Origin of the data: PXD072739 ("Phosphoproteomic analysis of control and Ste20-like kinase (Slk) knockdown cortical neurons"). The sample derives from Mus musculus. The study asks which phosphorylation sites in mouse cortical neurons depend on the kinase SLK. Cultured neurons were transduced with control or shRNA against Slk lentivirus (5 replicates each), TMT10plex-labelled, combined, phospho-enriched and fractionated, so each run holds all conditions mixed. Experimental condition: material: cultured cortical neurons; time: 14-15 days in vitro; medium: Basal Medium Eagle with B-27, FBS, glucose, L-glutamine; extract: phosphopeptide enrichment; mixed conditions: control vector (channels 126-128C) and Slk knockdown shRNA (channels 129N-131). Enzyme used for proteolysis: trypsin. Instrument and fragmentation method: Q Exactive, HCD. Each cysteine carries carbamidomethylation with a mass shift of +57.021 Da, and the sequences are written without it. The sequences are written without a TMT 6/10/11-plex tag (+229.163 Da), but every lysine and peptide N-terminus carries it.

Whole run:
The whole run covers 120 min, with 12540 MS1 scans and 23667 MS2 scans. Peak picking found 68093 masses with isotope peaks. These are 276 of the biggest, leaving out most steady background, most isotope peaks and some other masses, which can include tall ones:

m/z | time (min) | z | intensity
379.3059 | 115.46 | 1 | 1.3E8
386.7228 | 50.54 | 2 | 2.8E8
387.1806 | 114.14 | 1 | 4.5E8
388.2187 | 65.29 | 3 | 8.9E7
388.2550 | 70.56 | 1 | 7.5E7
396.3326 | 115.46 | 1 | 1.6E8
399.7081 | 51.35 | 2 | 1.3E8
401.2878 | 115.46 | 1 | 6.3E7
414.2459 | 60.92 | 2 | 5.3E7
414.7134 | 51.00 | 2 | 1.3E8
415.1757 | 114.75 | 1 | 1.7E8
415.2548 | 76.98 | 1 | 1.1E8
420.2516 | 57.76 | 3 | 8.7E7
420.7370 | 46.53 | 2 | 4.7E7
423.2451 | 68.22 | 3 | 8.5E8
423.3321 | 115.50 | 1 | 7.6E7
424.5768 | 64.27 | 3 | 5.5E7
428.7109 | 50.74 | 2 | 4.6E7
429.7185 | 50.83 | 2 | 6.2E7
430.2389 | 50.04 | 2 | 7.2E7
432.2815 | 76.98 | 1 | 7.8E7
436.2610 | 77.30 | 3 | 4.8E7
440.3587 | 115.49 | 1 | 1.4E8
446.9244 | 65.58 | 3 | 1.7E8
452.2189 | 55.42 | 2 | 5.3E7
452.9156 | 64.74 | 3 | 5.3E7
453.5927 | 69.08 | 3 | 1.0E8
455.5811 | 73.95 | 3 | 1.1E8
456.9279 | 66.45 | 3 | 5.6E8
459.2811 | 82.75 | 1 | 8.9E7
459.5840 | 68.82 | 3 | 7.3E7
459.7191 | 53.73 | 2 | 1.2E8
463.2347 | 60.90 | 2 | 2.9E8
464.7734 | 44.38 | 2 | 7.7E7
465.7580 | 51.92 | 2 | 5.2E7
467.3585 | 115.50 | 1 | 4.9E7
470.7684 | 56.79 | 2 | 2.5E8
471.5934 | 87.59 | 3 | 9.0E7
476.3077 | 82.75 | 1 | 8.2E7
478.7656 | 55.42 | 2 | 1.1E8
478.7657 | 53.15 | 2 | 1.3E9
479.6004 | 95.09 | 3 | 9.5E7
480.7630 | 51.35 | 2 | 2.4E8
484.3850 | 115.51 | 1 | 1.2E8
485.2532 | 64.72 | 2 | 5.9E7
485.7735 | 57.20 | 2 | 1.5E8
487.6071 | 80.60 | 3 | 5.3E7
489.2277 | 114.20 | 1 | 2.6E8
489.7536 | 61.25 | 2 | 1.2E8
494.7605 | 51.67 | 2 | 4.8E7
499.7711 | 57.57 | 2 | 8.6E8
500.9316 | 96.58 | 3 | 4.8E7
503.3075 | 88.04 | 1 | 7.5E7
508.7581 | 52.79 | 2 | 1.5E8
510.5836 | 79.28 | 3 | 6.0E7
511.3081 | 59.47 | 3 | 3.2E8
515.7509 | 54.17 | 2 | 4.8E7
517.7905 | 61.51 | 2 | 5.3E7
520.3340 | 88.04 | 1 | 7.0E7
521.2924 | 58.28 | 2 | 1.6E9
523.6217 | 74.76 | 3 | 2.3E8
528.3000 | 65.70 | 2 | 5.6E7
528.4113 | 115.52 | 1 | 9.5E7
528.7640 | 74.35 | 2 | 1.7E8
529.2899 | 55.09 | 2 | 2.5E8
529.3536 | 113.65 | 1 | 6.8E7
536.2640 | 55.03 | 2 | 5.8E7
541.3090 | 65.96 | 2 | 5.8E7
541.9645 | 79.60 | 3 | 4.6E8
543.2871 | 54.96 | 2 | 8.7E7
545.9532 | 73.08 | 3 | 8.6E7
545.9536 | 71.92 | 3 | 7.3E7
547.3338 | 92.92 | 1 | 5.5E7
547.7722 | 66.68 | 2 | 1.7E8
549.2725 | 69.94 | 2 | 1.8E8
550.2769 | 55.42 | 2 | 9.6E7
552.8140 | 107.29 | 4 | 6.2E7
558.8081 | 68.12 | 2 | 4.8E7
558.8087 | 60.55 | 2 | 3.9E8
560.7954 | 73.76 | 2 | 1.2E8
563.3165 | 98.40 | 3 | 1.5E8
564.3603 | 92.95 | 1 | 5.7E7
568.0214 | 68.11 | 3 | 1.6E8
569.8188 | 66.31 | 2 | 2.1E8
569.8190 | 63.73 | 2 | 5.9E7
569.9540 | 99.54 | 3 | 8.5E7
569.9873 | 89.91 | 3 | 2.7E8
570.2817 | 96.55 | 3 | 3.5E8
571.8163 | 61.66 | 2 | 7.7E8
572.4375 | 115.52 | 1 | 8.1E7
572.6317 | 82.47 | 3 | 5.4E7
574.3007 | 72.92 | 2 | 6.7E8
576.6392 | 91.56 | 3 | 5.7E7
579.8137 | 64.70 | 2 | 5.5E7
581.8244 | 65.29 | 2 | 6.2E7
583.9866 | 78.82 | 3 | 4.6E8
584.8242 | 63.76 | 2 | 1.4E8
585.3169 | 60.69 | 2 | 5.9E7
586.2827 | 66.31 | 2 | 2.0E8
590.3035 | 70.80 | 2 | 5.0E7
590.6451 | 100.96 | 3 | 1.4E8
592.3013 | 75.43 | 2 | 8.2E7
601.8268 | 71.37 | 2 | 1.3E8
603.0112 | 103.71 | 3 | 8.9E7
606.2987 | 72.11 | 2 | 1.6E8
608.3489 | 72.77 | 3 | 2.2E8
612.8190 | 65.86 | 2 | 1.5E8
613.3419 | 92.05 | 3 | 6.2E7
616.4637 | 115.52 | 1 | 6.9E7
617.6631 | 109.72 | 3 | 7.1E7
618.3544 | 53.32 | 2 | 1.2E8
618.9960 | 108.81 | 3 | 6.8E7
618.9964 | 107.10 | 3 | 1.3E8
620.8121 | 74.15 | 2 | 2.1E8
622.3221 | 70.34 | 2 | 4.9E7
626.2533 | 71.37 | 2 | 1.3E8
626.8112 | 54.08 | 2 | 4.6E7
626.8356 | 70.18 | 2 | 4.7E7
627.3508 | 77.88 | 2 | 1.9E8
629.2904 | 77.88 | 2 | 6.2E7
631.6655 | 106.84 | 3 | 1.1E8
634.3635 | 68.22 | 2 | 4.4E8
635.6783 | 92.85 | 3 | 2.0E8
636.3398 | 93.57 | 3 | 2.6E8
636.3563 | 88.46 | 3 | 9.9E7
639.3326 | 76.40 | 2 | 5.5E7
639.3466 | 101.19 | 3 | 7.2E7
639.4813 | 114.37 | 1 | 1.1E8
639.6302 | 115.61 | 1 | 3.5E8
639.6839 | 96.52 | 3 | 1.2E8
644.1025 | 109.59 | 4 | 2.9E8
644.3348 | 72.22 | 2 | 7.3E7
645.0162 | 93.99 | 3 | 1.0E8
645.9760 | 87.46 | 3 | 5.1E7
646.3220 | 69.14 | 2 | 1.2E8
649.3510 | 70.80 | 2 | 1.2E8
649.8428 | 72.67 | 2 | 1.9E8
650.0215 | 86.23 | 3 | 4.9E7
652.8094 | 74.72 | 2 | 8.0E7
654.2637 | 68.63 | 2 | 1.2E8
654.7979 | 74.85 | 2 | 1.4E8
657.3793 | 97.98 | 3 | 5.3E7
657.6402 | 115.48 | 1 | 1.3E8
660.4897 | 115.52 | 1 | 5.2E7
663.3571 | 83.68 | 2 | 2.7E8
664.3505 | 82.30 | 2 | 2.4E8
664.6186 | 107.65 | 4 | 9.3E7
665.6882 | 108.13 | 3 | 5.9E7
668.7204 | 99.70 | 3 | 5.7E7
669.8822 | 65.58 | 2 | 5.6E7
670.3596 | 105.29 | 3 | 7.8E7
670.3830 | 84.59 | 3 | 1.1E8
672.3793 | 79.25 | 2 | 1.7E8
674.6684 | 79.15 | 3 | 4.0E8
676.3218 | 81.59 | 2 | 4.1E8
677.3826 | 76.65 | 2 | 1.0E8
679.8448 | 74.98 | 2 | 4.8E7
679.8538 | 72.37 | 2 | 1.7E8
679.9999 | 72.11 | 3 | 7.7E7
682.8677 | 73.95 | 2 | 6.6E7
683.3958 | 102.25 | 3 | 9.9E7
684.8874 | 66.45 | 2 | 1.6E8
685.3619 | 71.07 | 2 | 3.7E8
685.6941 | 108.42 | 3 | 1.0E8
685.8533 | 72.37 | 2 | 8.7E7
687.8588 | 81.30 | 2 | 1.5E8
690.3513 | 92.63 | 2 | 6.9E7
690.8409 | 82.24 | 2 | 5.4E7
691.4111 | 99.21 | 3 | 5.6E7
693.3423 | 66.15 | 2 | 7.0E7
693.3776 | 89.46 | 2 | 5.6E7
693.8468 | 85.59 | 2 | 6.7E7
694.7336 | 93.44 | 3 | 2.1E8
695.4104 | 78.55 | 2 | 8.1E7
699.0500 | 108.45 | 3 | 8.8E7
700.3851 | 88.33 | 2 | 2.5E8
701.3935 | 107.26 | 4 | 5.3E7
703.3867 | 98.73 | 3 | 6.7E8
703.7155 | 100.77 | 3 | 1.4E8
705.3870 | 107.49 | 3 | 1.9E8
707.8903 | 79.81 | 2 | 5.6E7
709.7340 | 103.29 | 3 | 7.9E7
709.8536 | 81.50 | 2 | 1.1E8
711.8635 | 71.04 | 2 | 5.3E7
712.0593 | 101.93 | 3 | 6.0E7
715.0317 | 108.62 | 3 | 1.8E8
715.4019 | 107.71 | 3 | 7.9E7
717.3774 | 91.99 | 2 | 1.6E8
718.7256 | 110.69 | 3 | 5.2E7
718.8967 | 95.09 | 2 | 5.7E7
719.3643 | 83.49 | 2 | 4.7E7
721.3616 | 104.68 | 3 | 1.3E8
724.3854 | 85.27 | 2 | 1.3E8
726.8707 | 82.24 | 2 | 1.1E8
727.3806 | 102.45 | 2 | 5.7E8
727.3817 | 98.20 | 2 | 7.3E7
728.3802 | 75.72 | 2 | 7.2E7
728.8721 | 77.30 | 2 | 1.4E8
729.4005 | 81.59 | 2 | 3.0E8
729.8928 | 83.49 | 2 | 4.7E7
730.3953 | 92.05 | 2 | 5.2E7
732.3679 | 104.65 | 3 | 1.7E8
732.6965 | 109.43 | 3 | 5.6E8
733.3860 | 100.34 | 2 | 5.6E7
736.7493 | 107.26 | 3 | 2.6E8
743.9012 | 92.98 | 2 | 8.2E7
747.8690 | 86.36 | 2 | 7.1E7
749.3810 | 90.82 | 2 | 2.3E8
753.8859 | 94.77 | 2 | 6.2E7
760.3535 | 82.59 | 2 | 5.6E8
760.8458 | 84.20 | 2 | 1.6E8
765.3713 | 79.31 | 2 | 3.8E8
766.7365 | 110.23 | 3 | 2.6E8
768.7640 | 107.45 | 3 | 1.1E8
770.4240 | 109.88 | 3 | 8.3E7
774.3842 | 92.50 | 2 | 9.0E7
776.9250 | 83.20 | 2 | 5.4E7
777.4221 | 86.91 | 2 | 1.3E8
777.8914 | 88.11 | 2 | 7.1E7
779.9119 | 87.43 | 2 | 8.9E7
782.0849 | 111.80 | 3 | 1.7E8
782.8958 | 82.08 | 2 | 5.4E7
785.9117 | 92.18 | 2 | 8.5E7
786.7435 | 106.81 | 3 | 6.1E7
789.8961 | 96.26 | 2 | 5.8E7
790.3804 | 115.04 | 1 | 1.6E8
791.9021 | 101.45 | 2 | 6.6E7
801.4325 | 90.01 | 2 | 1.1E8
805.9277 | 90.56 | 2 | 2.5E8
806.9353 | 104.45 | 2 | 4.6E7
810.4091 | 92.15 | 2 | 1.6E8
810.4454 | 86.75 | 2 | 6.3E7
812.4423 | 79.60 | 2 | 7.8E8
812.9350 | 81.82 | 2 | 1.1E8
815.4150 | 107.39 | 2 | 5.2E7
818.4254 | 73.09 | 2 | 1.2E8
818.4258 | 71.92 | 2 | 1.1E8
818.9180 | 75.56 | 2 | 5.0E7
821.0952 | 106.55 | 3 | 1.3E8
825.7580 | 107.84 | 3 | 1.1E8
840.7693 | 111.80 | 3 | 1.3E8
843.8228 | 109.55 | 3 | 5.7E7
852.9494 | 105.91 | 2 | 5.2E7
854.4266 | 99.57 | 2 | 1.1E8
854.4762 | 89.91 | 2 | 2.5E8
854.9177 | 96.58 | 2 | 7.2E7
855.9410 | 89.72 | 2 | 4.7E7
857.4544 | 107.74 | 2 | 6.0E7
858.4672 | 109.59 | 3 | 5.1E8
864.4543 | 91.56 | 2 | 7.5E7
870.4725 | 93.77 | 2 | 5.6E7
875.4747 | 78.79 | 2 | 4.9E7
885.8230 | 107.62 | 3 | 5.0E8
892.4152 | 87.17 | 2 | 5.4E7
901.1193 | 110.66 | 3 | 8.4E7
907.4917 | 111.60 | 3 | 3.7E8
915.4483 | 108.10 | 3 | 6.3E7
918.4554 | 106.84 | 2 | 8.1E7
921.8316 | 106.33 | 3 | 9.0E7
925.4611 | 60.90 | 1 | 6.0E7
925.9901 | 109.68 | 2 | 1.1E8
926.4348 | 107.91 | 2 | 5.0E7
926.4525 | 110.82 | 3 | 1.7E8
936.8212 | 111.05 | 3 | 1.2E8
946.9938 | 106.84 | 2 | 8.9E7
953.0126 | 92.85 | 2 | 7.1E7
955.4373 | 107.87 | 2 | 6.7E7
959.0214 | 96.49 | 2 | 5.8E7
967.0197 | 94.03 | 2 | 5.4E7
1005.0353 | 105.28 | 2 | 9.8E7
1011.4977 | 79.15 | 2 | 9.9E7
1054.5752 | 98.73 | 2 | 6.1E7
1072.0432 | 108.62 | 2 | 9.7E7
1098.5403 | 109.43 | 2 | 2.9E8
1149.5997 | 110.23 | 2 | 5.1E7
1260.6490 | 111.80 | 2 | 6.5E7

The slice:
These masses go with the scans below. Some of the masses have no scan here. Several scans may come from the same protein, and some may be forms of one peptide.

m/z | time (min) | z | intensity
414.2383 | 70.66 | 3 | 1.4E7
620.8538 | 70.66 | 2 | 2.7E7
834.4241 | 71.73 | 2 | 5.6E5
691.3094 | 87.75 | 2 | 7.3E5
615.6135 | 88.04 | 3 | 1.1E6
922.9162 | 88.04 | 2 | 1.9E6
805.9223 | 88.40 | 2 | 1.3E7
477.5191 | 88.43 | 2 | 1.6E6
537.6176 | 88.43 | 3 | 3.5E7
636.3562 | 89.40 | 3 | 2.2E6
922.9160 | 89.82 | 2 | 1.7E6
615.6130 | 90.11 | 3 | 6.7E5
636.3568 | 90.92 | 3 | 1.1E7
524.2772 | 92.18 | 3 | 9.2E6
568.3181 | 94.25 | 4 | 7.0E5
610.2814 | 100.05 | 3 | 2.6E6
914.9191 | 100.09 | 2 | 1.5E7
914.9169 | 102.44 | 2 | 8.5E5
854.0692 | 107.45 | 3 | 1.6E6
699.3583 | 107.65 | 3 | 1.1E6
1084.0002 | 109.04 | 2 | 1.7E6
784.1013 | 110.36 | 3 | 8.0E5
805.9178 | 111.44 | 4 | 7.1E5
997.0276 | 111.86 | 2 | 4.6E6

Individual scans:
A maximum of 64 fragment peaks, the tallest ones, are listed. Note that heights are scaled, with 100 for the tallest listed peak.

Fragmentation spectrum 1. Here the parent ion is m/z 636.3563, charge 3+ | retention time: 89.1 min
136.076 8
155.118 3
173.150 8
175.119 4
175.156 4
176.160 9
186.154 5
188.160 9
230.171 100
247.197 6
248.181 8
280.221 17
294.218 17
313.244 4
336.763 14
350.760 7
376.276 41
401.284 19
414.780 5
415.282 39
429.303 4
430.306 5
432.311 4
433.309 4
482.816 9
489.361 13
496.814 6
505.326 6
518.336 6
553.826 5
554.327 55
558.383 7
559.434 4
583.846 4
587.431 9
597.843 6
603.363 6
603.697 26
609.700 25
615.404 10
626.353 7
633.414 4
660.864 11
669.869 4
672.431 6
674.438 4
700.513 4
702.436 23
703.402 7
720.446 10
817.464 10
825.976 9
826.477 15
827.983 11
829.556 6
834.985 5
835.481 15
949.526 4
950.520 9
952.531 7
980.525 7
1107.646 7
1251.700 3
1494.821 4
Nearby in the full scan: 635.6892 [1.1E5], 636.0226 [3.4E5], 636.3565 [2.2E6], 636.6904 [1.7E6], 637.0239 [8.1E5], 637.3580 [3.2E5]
Candidate sequences:
1. KLEYDSGS(ph)LK: 0.99
Protein: Neuron navigator 1 (Nav1, Q8CH77)
Ion assignments:
136.076	imm. Y
230.171	whole tag
294.218	b1^2
350.760	b2^2
376.276	y1
415.282	b3^2
489.361	y2
496.814	b4^2
554.327	b5^2
558.383	y3-H3PO4
559.434	a1
587.431	b1
597.843	b6^2
603.697	parent-H3PO4^3
615.404	y4-H3PO4
626.353	b7^2
660.864	b8-H3PO4^2
700.513	b2
702.436	y5-H3PO4
817.464	y6-H3PO4
829.556	b3
980.525	y7-H3PO4
1107.646	b5
1251.700	b7

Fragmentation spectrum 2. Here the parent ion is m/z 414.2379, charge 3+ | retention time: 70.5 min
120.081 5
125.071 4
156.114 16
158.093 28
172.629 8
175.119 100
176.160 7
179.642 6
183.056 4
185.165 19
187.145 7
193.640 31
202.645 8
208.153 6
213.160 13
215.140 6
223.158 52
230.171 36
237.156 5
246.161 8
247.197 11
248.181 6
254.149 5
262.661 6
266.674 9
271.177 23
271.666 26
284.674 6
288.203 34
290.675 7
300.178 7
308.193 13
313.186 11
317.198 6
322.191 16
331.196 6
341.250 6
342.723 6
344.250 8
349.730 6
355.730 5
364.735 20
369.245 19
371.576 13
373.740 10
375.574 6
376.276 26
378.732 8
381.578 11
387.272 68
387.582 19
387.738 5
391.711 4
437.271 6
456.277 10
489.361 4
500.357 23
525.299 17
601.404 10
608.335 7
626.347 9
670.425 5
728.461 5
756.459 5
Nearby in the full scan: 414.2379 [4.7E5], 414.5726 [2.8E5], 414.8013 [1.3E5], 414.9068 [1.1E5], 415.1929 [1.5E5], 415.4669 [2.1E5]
Candidate sequences:
1. RSS(ph)TIVLR: 0.95
Protein: Neuron navigator 1 (Nav1, Q8CH77)
Ion assignments:
158.093	y1-NH3
175.119	y1
185.165	internal-IV-CO
187.145	internal-TI-CO
193.640	b1^2
213.160	internal-IV
215.140	internal-TI
230.171	whole tag
237.156	b2^2
271.177	y2-NH3
271.666	b3-H3PO4^2
288.203	y2
322.191	b4-H3PO4^2
378.732	b5-H3PO4^2
381.578	parent-H3PO4^3
387.272	y3
456.277	b2-NH3
500.357	y4
601.404	y5
670.425	y6-H3PO4
756.459	b5-H3PO4

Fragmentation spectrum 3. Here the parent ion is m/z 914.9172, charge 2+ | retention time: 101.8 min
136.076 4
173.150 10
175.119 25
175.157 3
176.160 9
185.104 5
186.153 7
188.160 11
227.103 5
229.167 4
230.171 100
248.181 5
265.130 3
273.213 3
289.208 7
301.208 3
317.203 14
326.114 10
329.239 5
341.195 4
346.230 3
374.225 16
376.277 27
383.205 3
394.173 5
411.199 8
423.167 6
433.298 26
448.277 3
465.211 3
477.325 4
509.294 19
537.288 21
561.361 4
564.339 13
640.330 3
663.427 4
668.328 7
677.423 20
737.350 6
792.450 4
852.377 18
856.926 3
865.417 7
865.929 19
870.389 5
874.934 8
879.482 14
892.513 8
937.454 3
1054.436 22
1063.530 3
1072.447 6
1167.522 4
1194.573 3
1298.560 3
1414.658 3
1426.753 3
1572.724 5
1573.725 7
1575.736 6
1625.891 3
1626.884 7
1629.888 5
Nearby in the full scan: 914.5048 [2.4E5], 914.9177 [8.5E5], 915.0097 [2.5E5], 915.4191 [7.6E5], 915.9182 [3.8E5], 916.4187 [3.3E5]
Candidate sequences:
1. SGYMS(ph)DSDLMGK: 0.85
2. SGYMSDS(ph)DLMGK: 0.10
Positional isomers that this scan does not fully resolve.
Protein: Neuron navigator 1 (Nav1, Q8CH77)
Ion assignments, assuming the first:
136.076	imm. Y
230.171	whole tag
289.208	a1
317.203	b1
346.230	a2
374.225	b2
376.277	y1
433.298	y2
509.294	a3
537.288	b3
564.339	y3
640.330	a4
668.328	b4
677.423	y4
737.350	b5-H3PO4
792.450	y5
852.377	b6-H3PO4
865.929	parent-H3PO4^2
879.482	y6
1054.436	b8-H3PO4
1063.530	y8-H3PO4
1167.522	b9-H3PO4
1194.573	y9-H3PO4
1298.560	b10-H3PO4
1414.658	y11-H3PO4

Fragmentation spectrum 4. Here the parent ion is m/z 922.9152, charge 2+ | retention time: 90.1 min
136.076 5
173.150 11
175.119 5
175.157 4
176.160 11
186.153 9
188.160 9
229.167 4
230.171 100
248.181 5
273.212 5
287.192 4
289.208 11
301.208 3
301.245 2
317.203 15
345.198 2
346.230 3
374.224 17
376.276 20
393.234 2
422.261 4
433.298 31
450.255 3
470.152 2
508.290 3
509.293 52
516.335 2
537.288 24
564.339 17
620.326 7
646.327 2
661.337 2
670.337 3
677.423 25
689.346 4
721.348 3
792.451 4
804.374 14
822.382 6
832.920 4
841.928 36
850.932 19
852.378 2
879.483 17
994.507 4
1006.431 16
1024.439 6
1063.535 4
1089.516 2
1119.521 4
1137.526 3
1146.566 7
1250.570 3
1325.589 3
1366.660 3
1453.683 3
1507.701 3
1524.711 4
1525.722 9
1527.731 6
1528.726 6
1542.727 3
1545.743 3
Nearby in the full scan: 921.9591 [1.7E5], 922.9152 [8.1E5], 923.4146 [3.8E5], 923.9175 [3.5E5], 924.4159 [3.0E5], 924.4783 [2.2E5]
Compared with scan 3, this peptide measures about 16.00 Da heavier. The peaks in common include that scan's b2, b3, y1, y2, y3, y4, y5 and y6.
Candidate sequences:
1. SGYM(ox)S(ph)DSDLMGK: 0.99
Protein: Neuron navigator 1 (Nav1, Q8CH77)
Ion assignments:
136.076	imm. Y
230.171	whole tag
289.208	a1
317.203	b1
346.230	a2
374.224	b2
376.276	y1
433.298	y2
509.293	a3
537.288	b3
564.339	y3
620.326	b4-CH4SO
677.423	y4
792.451	y5
879.483	y6
994.507	y7
1063.535	y8-H3PO4

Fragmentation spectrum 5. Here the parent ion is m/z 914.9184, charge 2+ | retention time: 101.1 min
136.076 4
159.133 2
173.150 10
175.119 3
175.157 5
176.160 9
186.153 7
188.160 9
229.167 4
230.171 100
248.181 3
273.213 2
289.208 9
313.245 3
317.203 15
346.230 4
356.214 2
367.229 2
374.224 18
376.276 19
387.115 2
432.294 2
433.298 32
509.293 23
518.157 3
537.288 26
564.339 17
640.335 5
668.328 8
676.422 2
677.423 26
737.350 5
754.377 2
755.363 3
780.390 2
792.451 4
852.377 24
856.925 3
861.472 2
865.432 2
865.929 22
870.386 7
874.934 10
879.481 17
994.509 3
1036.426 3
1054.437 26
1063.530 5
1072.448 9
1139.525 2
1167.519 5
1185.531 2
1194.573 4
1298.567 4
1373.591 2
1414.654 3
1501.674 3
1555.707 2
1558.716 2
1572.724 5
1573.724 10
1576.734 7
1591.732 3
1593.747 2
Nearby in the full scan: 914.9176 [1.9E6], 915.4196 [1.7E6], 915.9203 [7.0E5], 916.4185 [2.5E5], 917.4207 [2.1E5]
The same precursor as scan 3. Recurring here: that scan's b3, b4, y1, y2, y3, y4, y5 and y6.
Candidate sequences:
1. SGYMS(ph)DSDLMGK: 0.80
2. SGYMSDS(ph)DLMGK: 0.20
Positional isomers that this scan does not fully resolve.
Protein: Neuron navigator 1 (Nav1, Q8CH77)
Ion assignments, assuming the first:
136.076	imm. Y
230.171	whole tag
289.208	a1
317.203	b1
346.230	a2
356.214	b2-H2O
374.224	b2
376.276	y1
433.298	y2
509.293	a3
537.288	b3
564.339	y3
640.335	a4
668.328	b4
677.423	y4
737.350	b5-H3PO4
792.451	y5
852.377	b6-H3PO4
861.472	y6-H2O
865.929	parent-H3PO4^2
879.481	y6
994.509	y7
1054.437	b8-H3PO4
1063.530	y8-H3PO4
1167.519	b9-H3PO4
1194.573	y9-H3PO4
1298.567	b10-H3PO4
1414.654	y11-H3PO4

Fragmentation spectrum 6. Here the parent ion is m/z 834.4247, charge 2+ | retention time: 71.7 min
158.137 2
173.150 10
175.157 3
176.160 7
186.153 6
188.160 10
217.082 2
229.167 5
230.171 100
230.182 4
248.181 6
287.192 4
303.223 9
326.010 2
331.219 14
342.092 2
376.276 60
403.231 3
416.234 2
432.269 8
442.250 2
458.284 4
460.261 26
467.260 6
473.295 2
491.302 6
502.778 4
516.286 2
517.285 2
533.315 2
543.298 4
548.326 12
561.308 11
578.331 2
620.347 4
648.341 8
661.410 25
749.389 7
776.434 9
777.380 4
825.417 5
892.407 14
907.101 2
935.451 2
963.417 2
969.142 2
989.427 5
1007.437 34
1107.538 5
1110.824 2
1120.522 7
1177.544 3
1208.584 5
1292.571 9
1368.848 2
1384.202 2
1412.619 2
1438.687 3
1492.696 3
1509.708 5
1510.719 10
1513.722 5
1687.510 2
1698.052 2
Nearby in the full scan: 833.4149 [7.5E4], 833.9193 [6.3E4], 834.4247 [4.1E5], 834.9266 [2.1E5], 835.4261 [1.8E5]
Candidate sequences:
1. TETSEDDLGDK: 0.99
Protein: Receptor expression-enhancing protein 2 (Reep2, Q8VCD6)
Ion assignments:
217.082	internal-SE
230.171	whole tag
303.223	a1
331.219	b1
376.276	y1
432.269	a2
442.250	b2-H2O
460.261	b2
473.295	y2-H2O
491.302	y2
533.315	a3
543.298	b3-H2O
548.326	y3
561.308	b3
620.347	a4
648.341	b4
661.410	y4
749.389	a5
776.434	y5
777.380	b5
825.417	parent-H2O^2
892.407	b6
989.427	b7-H2O
1007.437	b7
1107.538	y8
1120.522	b8
1177.544	b9
1208.584	y9
1292.571	b10

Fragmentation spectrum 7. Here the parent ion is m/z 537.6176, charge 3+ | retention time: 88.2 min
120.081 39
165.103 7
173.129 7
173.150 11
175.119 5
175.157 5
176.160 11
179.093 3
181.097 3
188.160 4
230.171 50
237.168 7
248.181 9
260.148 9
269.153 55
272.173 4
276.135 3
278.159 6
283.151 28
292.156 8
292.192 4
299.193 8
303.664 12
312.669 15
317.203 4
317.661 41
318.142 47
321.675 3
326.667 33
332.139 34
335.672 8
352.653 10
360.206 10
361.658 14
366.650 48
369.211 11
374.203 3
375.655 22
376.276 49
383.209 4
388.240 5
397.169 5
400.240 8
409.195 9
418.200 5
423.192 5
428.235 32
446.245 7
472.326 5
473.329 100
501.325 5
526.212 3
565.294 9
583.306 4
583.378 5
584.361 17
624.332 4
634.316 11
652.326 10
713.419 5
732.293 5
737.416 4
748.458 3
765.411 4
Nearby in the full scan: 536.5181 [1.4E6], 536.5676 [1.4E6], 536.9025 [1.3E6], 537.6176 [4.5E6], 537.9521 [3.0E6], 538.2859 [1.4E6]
Candidate sequences:
1. S(ph)EHSLFQPK: 0.95
2. SEHS(ph)LFQPK: 0.05
Positional isomers that this scan does not fully resolve.
Protein: Neuron navigator 1 (Nav1, Q8CH77)
Ion assignments, assuming the first:
120.081	imm. F
230.171	whole tag
237.168	y2^2
276.135	internal-FQ
283.151	b3-H3PO4^2
326.667	b4-H3PO4^2
332.139	b3^2
366.650	b4-H2O^2
375.655	b4^2
376.276	y1
383.209	b5-H3PO4^2
397.169	b1
423.192	b5-H2O^2
428.235	b2-H3PO4
473.329	y2
526.212	b2
565.294	b3-H3PO4
583.378	y3-H2O
584.361	y3-NH3
652.326	b4-H3PO4
732.293	b4-H2O
748.458	y4
765.411	b5-H3PO4

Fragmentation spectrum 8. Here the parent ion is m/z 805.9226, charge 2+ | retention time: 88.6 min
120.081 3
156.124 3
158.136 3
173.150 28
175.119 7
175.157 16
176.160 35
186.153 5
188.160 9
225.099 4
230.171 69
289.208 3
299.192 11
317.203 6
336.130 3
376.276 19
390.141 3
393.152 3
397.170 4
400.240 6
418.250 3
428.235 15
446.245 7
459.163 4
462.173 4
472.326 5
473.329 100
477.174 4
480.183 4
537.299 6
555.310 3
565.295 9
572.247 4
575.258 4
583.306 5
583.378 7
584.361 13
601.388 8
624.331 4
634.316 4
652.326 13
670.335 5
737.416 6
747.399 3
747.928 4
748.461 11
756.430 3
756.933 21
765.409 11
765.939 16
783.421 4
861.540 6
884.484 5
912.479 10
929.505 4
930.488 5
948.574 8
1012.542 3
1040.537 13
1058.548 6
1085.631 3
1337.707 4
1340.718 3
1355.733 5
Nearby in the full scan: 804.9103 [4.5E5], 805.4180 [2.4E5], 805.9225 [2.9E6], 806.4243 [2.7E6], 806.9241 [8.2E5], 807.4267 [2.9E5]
The same neutral mass as scan 7, in a different charge state and at about the same time. Shared peaks include that scan's b1, y1, y2 and y4.
Candidate sequences:
1. S(ph)EHSLFQPK: 0.75
2. SEHS(ph)LFQPK: 0.25
Positional isomers that this scan does not fully resolve.
Protein: Neuron navigator 1 (Nav1, Q8CH77)
Ion assignments, assuming the first:
120.081	imm. F
225.099	internal-HS
230.171	whole tag
376.276	y1
397.170	b1
428.235	b2-H3PO4
473.329	y2
565.295	b3-H3PO4
583.378	y3-H2O
584.361	y3-NH3
601.388	y3
652.326	b4-H3PO4
748.461	y4
756.933	parent-H3PO4^2
765.409	b5-H3PO4
861.540	y5
912.479	b6-H3PO4
948.574	y6
1040.537	b7-H3PO4
1085.631	y7

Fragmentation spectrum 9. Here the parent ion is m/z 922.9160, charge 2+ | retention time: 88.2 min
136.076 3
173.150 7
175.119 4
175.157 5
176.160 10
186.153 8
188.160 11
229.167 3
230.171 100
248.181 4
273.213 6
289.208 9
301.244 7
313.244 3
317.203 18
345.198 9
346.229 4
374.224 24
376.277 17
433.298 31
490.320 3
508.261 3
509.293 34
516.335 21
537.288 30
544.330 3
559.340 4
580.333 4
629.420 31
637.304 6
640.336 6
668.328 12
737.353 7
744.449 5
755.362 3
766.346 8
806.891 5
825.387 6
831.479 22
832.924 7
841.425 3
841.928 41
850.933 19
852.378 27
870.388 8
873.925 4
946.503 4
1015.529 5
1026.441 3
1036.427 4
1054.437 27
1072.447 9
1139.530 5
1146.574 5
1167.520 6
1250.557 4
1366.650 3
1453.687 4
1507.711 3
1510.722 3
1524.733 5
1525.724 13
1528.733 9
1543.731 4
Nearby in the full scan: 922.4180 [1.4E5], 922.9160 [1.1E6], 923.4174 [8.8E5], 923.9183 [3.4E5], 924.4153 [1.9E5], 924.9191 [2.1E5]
The same precursor as scan 4, but 2 min earlier. A modification may sit on another residue here, which would move the fragments between the two sites. The peaks in common include scan 4's b1, b2, b3, y1 and y2.
Candidate sequences:
1. SGYMSDS(ph)DLM(ox)GK: 0.98
Protein: Neuron navigator 1 (Nav1, Q8CH77)
Ion assignments:
136.076	imm. Y
230.171	whole tag
289.208	a1
317.203	b1
346.229	a2
374.224	b2
376.277	y1
433.298	y2
509.293	a3
516.335	y3-CH4SO
537.288	b3
580.333	y3
629.420	y4-CH4SO
640.336	a4
668.328	b4
737.353	b5-H2O
744.449	y5-CH4SO
755.362	b5
852.378	b6-H2O
870.388	b6
873.925	parent-H3PO4^2
1054.437	b8-H3PO4
1167.520	b9-H3PO4

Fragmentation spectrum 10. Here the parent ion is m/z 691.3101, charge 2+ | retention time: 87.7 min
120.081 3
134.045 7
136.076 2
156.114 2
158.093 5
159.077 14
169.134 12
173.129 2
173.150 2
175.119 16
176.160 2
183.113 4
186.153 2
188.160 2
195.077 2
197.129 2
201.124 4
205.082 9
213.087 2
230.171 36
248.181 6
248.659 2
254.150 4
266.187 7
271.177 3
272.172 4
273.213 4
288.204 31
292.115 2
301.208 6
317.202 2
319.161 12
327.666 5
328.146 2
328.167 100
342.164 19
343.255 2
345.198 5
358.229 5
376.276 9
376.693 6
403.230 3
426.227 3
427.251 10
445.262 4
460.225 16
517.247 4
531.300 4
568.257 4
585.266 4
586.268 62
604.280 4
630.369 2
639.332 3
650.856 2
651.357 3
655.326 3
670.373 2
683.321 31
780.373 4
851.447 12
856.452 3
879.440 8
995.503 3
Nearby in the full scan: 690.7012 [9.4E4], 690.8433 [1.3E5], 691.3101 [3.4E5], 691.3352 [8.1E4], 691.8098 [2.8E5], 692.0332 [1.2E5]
Candidate sequences:
1. DDGS(ph)PPVLSAD: 0.99
Protein: Serine/threonine-protein kinase RIO3 (Riok3, Q9DBU3)
Ion assignments:
134.045	y1
205.082	y2
230.171	whole tag
292.115	y3
317.202	a1
345.198	b1
460.225	b2
517.247	b3
586.268	b4-H3PO4
683.321	b5-H3PO4
780.373	b6-H3PO4
879.440	b7-H3PO4

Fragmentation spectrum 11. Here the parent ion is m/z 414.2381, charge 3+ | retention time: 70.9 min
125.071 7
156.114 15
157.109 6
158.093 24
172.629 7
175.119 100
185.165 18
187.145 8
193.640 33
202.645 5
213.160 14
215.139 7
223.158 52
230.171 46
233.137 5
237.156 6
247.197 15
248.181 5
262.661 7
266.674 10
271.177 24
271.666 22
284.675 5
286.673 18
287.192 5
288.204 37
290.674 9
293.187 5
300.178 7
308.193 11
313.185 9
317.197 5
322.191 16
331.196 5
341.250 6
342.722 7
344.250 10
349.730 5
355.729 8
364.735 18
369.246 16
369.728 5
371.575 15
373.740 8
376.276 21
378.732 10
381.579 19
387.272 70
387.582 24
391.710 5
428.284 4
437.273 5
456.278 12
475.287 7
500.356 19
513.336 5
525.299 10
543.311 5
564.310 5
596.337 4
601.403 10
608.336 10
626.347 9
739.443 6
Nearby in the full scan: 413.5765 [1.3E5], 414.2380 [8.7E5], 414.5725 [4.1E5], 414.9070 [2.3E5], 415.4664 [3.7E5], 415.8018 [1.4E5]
Same precursor as scan 2 and at about the same time. Recurring here: that scan's b1^2, b2^2, y1, y2, y3, y4 and y5.
Candidate sequences:
1. RSS(ph)TIVLR: 0.95
Protein: Neuron navigator 1 (Nav1, Q8CH77)
Ion assignments:
157.109	y1-H2O
158.093	y1-NH3
175.119	y1
185.165	internal-IV-CO
187.145	internal-TI-CO
193.640	b1^2
213.160	internal-IV
215.139	internal-TI
230.171	whole tag
237.156	b2^2
271.177	y2-NH3
271.666	b3-H3PO4^2
288.204	y2
322.191	b4-H3PO4^2
378.732	b5-H3PO4^2
381.579	parent-H3PO4^3
387.272	y3
456.278	b2-NH3
500.356	y4
601.403	y5

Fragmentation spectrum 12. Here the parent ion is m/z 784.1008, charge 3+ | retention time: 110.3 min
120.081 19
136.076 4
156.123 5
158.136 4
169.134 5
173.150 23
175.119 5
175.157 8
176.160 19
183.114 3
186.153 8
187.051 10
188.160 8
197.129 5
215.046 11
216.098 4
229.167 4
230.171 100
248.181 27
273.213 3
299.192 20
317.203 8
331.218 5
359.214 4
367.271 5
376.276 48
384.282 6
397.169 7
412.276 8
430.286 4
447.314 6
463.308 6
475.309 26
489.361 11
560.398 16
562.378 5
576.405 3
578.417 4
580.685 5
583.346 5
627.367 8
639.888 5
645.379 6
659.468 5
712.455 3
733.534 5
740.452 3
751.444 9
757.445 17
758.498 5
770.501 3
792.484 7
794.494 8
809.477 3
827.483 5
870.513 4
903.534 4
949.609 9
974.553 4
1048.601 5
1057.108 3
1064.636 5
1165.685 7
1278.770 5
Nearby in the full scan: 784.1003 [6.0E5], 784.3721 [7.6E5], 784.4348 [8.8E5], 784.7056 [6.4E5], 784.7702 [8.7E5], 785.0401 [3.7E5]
Candidate sequences:
1. SLTNLS(ph)FLTDSEKK: 0.55
2. SLT(ph)NLSFLTDSEKK: 0.35
3. S(ph)LTNLSFLTDSEKK: 0.10
Positional isomers that this scan does not fully resolve.
Protein: Neuron navigator 1 (Nav1, Q8CH77)
Ion assignments, assuming the first:
120.081	imm. F
230.171	whole tag
317.203	b1
367.271	y2^2
376.276	y1
412.276	b2-H2O
430.286	b2
475.309	y4^2
583.346	y6^2
627.367	b4-H2O
639.888	y7^2
645.379	b4
733.534	y2
740.452	b5-H2O
751.444	parent-H3PO4^3
827.483	b6-H3PO4
949.609	y4
974.553	b7-H3PO4
1064.636	y5
1165.685	y6
1278.770	y7

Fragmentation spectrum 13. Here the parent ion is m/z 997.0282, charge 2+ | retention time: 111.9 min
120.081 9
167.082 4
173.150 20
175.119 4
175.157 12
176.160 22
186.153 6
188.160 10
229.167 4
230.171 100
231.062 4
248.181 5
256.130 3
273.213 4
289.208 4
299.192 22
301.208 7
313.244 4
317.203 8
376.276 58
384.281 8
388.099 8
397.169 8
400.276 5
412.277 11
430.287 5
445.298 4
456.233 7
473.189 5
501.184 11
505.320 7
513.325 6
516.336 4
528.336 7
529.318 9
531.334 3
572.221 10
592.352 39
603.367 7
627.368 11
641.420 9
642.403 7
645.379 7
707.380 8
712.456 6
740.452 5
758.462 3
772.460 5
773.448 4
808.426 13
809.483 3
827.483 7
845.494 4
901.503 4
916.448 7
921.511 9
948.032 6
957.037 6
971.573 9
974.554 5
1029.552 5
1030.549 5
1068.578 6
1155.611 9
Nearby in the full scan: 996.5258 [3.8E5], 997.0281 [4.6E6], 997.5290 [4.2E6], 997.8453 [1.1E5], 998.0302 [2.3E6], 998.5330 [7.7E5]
Candidate sequences:
1. SLTNLS(ph)FLTDSEK: 0.80
2. SLT(ph)NLSFLTDSEK: 0.05
Positional isomers that this scan does not fully resolve.
Protein: Neuron navigator 1 (Nav1, Q8CH77)
Ion assignments, assuming the first:
120.081	imm. F
230.171	whole tag
289.208	a1
317.203	b1
376.276	y1
412.277	b2-H2O
430.287	b2
505.320	y2
513.325	b3-H2O
531.334	b3
592.352	y3
627.368	b4-H2O
645.379	b4
707.380	y4
740.452	b5-H2O
758.462	b5
808.426	y5
827.483	b6-H3PO4
921.511	y6
948.032	parent-H3PO4^2
974.554	b7-H3PO4
1068.578	y7

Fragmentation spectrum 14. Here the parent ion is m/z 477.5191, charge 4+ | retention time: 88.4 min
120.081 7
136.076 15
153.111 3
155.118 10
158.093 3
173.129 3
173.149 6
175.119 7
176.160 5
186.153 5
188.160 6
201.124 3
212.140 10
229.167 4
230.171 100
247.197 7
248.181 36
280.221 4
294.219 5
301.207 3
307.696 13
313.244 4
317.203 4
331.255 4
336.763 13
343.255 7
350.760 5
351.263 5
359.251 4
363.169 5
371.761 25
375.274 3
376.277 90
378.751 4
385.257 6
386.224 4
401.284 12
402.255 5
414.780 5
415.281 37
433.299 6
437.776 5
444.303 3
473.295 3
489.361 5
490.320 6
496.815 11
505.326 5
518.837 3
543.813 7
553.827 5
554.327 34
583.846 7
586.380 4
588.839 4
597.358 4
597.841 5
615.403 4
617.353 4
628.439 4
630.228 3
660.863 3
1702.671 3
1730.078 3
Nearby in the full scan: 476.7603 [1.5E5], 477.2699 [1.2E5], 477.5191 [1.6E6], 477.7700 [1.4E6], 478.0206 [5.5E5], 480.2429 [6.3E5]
Candidate sequences:
1. KLEYDSGS(ph)LK: 0.50
2. KLEYDS(ph)GSLK: 0.50
Positional isomers that this scan does not fully resolve.
Protein: Neuron navigator 1 (Nav1, Q8CH77)
Ion assignments, assuming the first:
136.076	imm. Y
230.171	whole tag
294.219	b1^2
350.760	b2^2
359.251	y1-NH3
376.277	y1
415.281	b3^2
489.361	y2
496.815	b4^2
554.327	b5^2
588.839	b6-H2O^2
597.841	b6^2
615.403	y4-H3PO4
617.353	b7-H2O^2
660.863	b8-H3PO4^2

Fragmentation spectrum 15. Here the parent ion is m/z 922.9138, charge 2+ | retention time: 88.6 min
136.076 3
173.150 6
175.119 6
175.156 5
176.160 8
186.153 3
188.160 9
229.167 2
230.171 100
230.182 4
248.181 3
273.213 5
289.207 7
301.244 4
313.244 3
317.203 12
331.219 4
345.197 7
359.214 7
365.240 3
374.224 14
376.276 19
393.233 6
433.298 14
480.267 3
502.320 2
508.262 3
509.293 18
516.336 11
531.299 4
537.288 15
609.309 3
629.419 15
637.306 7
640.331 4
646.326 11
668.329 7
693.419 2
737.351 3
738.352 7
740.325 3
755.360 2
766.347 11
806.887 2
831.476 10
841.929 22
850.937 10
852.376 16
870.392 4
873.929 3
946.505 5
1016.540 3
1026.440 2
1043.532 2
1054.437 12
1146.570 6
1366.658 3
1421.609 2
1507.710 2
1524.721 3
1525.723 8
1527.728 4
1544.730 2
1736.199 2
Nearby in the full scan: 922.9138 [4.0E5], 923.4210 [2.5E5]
Same precursor as scan 4. A modification may sit on another residue here, which would move the fragments between the two sites. Recurring here: that scan's b1, b2, b3, y1 and y2.
Candidate sequences:
1. SGYMSDS(ph)DLM(ox)GK: 0.98
Protein: Neuron navigator 1 (Nav1, Q8CH77)
Ion assignments:
136.076	imm. Y
230.171	whole tag
289.207	a1
317.203	b1
374.224	b2
376.276	y1
433.298	y2
509.293	a3
516.336	y3-CH4SO
537.288	b3
629.419	y4-CH4SO
640.331	a4
668.329	b4
693.419	y4
737.351	b5-H2O
755.360	b5
852.376	b6-H2O
870.392	b6
873.929	parent-H3PO4^2
1054.437	b8-H3PO4

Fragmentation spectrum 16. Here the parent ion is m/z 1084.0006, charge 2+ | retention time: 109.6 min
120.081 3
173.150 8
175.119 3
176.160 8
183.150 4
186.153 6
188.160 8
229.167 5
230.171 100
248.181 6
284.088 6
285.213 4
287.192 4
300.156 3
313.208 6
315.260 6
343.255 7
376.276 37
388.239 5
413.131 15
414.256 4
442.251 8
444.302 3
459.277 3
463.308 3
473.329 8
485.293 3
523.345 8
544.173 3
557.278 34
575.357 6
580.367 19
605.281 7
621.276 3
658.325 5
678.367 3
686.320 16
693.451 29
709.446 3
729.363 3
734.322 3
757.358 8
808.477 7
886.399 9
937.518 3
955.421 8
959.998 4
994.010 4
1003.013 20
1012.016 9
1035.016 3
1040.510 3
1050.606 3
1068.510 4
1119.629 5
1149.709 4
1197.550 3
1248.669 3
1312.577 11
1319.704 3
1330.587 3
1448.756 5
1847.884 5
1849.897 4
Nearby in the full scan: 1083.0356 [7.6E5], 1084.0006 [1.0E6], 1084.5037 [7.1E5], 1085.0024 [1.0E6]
Candidate sequences: unassigned

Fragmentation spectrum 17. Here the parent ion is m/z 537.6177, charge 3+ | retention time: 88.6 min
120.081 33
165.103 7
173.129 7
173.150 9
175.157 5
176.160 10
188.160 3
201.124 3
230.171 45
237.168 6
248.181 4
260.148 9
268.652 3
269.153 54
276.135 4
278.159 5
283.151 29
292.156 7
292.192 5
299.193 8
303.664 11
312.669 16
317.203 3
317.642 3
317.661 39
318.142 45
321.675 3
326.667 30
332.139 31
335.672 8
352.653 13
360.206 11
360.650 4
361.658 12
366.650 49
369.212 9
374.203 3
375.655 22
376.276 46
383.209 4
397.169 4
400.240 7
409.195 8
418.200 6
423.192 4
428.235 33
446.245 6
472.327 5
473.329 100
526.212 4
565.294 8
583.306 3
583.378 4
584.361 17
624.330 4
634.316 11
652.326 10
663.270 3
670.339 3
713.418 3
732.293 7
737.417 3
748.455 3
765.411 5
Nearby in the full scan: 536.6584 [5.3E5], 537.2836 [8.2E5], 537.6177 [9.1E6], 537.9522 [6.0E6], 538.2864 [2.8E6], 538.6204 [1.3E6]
Same precursor as scan 7 and at about the same time. Shared peaks include that scan's b1, b2, b3^2, b4^2, y1, y2, y2^2 and y4.
Candidate sequences:
1. S(ph)EHSLFQPK: 0.98
Protein: Neuron navigator 1 (Nav1, Q8CH77)
Ion assignments:
120.081	imm. F
173.129	internal-SL-CO
201.124	internal-SL
230.171	whole tag
237.168	y2^2
276.135	internal-FQ
283.151	b3-H3PO4^2
326.667	b4-H3PO4^2
332.139	b3^2
366.650	b4-H2O^2
375.655	b4^2
376.276	y1
383.209	b5-H3PO4^2
397.169	b1
423.192	b5-H2O^2
428.235	b2-H3PO4
473.329	y2
526.212	b2
565.294	b3-H3PO4
583.378	y3-H2O
584.361	y3-NH3
652.326	b4-H3PO4
663.270	b3
732.293	b4-H2O
748.455	y4
765.411	b5-H3PO4

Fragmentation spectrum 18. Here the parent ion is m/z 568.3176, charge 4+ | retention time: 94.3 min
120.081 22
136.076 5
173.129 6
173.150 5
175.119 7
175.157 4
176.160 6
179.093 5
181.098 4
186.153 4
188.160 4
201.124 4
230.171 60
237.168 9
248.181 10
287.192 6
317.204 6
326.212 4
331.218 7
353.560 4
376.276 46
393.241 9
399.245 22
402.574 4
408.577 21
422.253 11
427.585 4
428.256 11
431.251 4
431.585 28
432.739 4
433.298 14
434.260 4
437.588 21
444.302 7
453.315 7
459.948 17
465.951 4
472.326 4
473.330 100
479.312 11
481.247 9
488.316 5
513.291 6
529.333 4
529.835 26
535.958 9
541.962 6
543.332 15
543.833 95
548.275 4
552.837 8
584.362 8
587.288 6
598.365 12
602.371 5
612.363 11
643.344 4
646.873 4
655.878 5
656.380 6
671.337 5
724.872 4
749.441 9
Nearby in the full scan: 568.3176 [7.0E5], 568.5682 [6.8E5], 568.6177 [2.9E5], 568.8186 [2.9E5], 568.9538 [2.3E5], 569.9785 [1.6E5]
Compared with scan 17, the neutral mass is about 659.41 Da heavier. Shared peaks include that scan's y1, y2 and y2^2.
Candidate sequences:
1. TLSKSEHS(ph)LFQ(deam)PK: 0.80
2. TLSKS(ph)EHSLFQPK with an M+1 precursor: 0.05
Protein: Neuron navigator 1 (Nav1, Q8CH77)
Ion assignments, assuming the first:
120.081	imm. F
173.129	internal-LS-CO
201.124	internal-LS
230.171	whole tag
237.168	y2^2
331.218	b1
376.276	y1
444.302	b2
473.330	y2
479.312	b5-H2O^2
488.316	b5^2
543.833	b6-H2O^2
552.837	b6^2
584.362	y3-H2O
602.371	y3
612.363	b7-H2O^2
655.878	b8-H3PO4^2
656.380	b8-H3PO4^2 M+1
749.441	y4

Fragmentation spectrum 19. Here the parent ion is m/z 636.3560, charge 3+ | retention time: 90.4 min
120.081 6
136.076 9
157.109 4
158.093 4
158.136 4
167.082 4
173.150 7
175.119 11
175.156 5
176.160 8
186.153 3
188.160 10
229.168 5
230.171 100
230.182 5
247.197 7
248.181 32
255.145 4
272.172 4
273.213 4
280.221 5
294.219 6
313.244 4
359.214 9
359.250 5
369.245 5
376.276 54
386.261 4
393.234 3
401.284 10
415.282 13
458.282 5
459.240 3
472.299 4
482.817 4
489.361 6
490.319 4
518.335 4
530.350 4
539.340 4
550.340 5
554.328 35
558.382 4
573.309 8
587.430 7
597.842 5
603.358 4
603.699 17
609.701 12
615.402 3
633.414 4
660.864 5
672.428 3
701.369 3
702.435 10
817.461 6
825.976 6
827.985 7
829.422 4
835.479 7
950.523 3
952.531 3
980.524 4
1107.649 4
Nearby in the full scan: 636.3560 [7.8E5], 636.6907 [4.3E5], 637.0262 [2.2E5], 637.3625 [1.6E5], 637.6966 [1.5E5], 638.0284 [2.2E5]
The same precursor as scan 1. Shared peaks include that scan's b1, b1^2, b3^2, b5, b5^2, b6^2, y1 and y2.
Candidate sequences:
1. KLEYDSGS(ph)LK: 0.70
2. KLEYDS(ph)GSLK: 0.30
Positional isomers that this scan does not fully resolve.
Protein: Neuron navigator 1 (Nav1, Q8CH77)
Ion assignments, assuming the first:
136.076	imm. Y
230.171	whole tag
294.219	b1^2
359.250	y1-NH3
376.276	y1
415.282	b3^2
489.361	y2
554.328	b5^2
558.382	y3-H3PO4
587.430	b1
597.842	b6^2
603.699	parent-H3PO4^3
615.402	y4-H3PO4
660.864	b8-H3PO4^2
702.435	y5-H3PO4
817.461	y6-H3PO4
980.524	y7-H3PO4
1107.649	b5

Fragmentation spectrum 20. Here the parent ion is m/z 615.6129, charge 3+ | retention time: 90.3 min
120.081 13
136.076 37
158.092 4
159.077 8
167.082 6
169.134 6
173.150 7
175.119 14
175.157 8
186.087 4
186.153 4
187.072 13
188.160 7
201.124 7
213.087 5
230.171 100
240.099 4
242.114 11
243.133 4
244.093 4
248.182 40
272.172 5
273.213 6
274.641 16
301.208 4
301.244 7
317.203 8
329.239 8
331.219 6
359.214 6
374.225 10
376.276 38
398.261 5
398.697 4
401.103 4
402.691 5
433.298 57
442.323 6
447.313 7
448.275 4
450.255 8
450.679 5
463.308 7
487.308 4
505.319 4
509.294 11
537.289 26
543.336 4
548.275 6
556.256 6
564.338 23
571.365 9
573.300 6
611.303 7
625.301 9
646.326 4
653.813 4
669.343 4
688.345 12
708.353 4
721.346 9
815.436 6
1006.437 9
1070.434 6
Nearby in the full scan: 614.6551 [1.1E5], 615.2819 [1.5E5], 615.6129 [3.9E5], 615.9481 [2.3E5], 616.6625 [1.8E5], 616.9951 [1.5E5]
The same neutral mass as scan 9, in a different charge state, but 2 min later. A modification may sit on another residue here, which would move the fragments between the two sites. Recurring here: that scan's b1, b2, b3, y1 and y2.
Candidate sequences:
1. SGYM(ox)S(ph)DSDLMGK: 0.60
2. SGYM(ox)SDS(ph)DLMGK: 0.40
Positional isomers that this scan does not fully resolve.
Protein: Neuron navigator 1 (Nav1, Q8CH77)
Ion assignments, assuming the first:
136.076	imm. Y
230.171	whole tag
317.203	b1
374.225	b2
376.276	y1
433.298	y2
509.294	a3
537.289	b3
564.338	y3
1070.434	b8-H3PO4

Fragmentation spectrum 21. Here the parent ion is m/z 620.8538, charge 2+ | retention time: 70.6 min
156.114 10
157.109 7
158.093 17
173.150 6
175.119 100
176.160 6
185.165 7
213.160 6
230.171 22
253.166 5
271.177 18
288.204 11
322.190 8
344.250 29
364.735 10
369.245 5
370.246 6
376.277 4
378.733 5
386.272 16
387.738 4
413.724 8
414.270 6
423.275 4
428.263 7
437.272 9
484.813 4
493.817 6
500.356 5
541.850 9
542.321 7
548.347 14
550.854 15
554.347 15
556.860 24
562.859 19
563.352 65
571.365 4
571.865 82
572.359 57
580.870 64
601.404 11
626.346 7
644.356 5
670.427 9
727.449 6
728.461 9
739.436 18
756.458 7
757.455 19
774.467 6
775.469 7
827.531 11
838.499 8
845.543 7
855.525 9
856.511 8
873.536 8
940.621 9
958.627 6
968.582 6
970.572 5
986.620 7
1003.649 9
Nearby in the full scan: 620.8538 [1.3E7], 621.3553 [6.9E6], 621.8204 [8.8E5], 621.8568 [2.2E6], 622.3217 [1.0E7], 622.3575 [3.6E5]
The same neutral mass as scan 11, at another charge and at about the same time. The peaks in common include scan 11's y1, y2, y4 and y5.
Candidate sequences:
1. RSS(ph)TIVLR: 0.85
2. RS(ph)STIVLR: 0.10
Positional isomers that this scan does not fully resolve.
Protein: Neuron navigator 1 (Nav1, Q8CH77)
Ion assignments, assuming the first:
157.109	y1-H2O
158.093	y1-NH3
175.119	y1
230.171	whole tag
271.177	y2-NH3
288.204	y2
322.190	b4-H3PO4^2
370.246	y3-NH3
378.733	b5-H3PO4^2
386.272	b1
428.263	b6-H3PO4^2
484.813	b7-H3PO4^2
500.356	y4
542.321	b3-H3PO4
571.865	parent-H3PO4^2
601.404	y5
670.427	y6-H3PO4
756.458	b5-H3PO4
757.455	y7-H3PO4
855.525	b6-H3PO4

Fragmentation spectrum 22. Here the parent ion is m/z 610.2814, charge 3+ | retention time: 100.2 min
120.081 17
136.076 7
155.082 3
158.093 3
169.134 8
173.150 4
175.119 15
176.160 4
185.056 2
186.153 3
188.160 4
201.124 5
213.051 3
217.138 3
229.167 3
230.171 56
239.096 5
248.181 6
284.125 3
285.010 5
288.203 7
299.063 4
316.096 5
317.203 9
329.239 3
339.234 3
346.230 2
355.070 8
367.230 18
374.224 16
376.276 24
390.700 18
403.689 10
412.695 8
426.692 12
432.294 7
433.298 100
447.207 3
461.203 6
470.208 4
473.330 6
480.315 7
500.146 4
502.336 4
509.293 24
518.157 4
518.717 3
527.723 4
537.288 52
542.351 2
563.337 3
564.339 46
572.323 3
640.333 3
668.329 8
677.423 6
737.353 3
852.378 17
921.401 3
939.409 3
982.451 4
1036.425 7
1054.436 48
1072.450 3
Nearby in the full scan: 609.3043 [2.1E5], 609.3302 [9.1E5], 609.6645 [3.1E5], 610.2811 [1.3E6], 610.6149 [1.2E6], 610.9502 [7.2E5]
Same neutral mass as scan 3, in a different charge state, but 2 min earlier. Recurring here: that scan's b1, b2, b3, b4, y1, y2, y3 and y4.
Candidate sequences:
1. SGYMS(ph)DSDLMGK: 0.98
Protein: Neuron navigator 1 (Nav1, Q8CH77)
Ion assignments:
136.076	imm. Y
230.171	whole tag
317.203	b1
346.230	a2
374.224	b2
376.276	y1
433.298	y2
509.293	a3
537.288	b3
564.339	y3
640.333	a4
668.329	b4
677.423	y4
737.353	b5-H3PO4
852.378	b6-H3PO4
939.409	b7-H3PO4
1054.436	b8-H3PO4

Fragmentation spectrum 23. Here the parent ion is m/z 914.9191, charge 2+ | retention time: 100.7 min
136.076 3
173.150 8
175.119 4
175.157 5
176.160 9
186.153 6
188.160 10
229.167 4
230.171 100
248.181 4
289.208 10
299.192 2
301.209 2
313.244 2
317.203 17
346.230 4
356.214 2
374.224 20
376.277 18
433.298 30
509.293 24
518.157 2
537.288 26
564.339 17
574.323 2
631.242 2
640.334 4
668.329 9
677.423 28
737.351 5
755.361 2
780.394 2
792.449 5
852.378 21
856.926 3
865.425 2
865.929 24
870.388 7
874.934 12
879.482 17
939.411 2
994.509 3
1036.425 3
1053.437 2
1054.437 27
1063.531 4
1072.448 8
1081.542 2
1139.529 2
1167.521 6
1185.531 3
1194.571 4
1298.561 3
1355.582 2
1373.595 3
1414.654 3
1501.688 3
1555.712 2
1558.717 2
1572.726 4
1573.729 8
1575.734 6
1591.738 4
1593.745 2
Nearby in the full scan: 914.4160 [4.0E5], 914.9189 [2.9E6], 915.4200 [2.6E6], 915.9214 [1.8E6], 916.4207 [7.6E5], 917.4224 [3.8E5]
The same neutral mass as scan 22, in a different charge state. Recurring here: scan 22's b1, b2, b3, b4, y1, y2, y3 and y4.
Candidate sequences:
1. SGYMS(ph)DSDLMGK: 0.85
2. SGYMSDS(ph)DLMGK: 0.15
Positional isomers that this scan does not fully resolve.
Protein: Neuron navigator 1 (Nav1, Q8CH77)
Ion assignments, assuming the first:
136.076	imm. Y
230.171	whole tag
289.208	a1
317.203	b1
346.230	a2
356.214	b2-H2O
374.224	b2
376.277	y1
433.298	y2
509.293	a3
537.288	b3
564.339	y3
640.334	a4
668.329	b4
677.423	y4
737.351	b5-H3PO4
792.449	y5
852.378	b6-H3PO4
865.929	parent-H3PO4^2
879.482	y6
939.411	b7-H3PO4
994.509	y7
1054.437	b8-H3PO4
1063.531	y8-H3PO4
1167.521	b9-H3PO4
1194.571	y9-H3PO4
1298.561	b10-H3PO4
1355.582	b11-H3PO4
1414.654	y11-H3PO4

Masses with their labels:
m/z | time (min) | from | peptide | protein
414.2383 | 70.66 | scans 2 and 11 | RSS(ph)TIVLR | Nav1
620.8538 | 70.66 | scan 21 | RSS(ph)TIVLR (site uncertain) | Nav1
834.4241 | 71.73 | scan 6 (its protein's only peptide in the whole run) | TETSEDDLGDK | Reep2 (rests on one peptide)
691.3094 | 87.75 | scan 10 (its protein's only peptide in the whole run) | DDGS(ph)PPVLSAD | Riok3 (rests on one peptide)
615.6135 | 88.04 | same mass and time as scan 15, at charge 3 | SGYMSDS(ph)DLM(ox)GK | Nav1
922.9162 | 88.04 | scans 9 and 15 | SGYMSDS(ph)DLM(ox)GK | Nav1
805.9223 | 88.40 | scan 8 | S(ph)EHSLFQPK (site uncertain) | Nav1
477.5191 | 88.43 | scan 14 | KLEYDSGS(ph)LK (site uncertain) | Nav1
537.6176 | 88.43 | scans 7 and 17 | S(ph)EHSLFQPK | Nav1
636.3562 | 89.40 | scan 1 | KLEYDSGS(ph)LK | Nav1
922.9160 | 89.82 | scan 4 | SGYM(ox)S(ph)DSDLMGK | Nav1
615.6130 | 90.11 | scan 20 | SGYM(ox)S(ph)DSDLMGK (site uncertain) | Nav1
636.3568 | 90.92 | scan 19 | KLEYDSGS(ph)LK (site uncertain) | Nav1
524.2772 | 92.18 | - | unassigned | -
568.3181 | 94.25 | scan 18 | TLSKSEHS(ph)LFQ(deam)PK (modification uncertain) | Nav1
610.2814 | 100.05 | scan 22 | SGYMS(ph)DSDLMGK | Nav1
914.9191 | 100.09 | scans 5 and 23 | SGYMS(ph)DSDLMGK (site uncertain) | Nav1
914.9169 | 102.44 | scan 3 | SGYMS(ph)DSDLMGK (site uncertain) | Nav1
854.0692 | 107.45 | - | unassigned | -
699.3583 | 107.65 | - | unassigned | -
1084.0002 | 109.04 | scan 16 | unassigned | -
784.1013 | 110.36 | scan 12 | SLTNLS(ph)FLTDSEKK (site uncertain) | Nav1
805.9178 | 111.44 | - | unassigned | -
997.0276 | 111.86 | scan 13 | SLTNLS(ph)FLTDSEK (site uncertain) | Nav1

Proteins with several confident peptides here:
- Scans 1, 2, 3, 4, 5, 7, 8, 9, 11, 12, 13, 14, 15, 17, 18, 19, 20, 21, 22 and 23: 7 peptides of Neuron navigator 1 (Nav1, Q8CH77). These scans cover residues 93-106, 141-153, 390-401, 453-460 and 486-495 of its 1875 residues.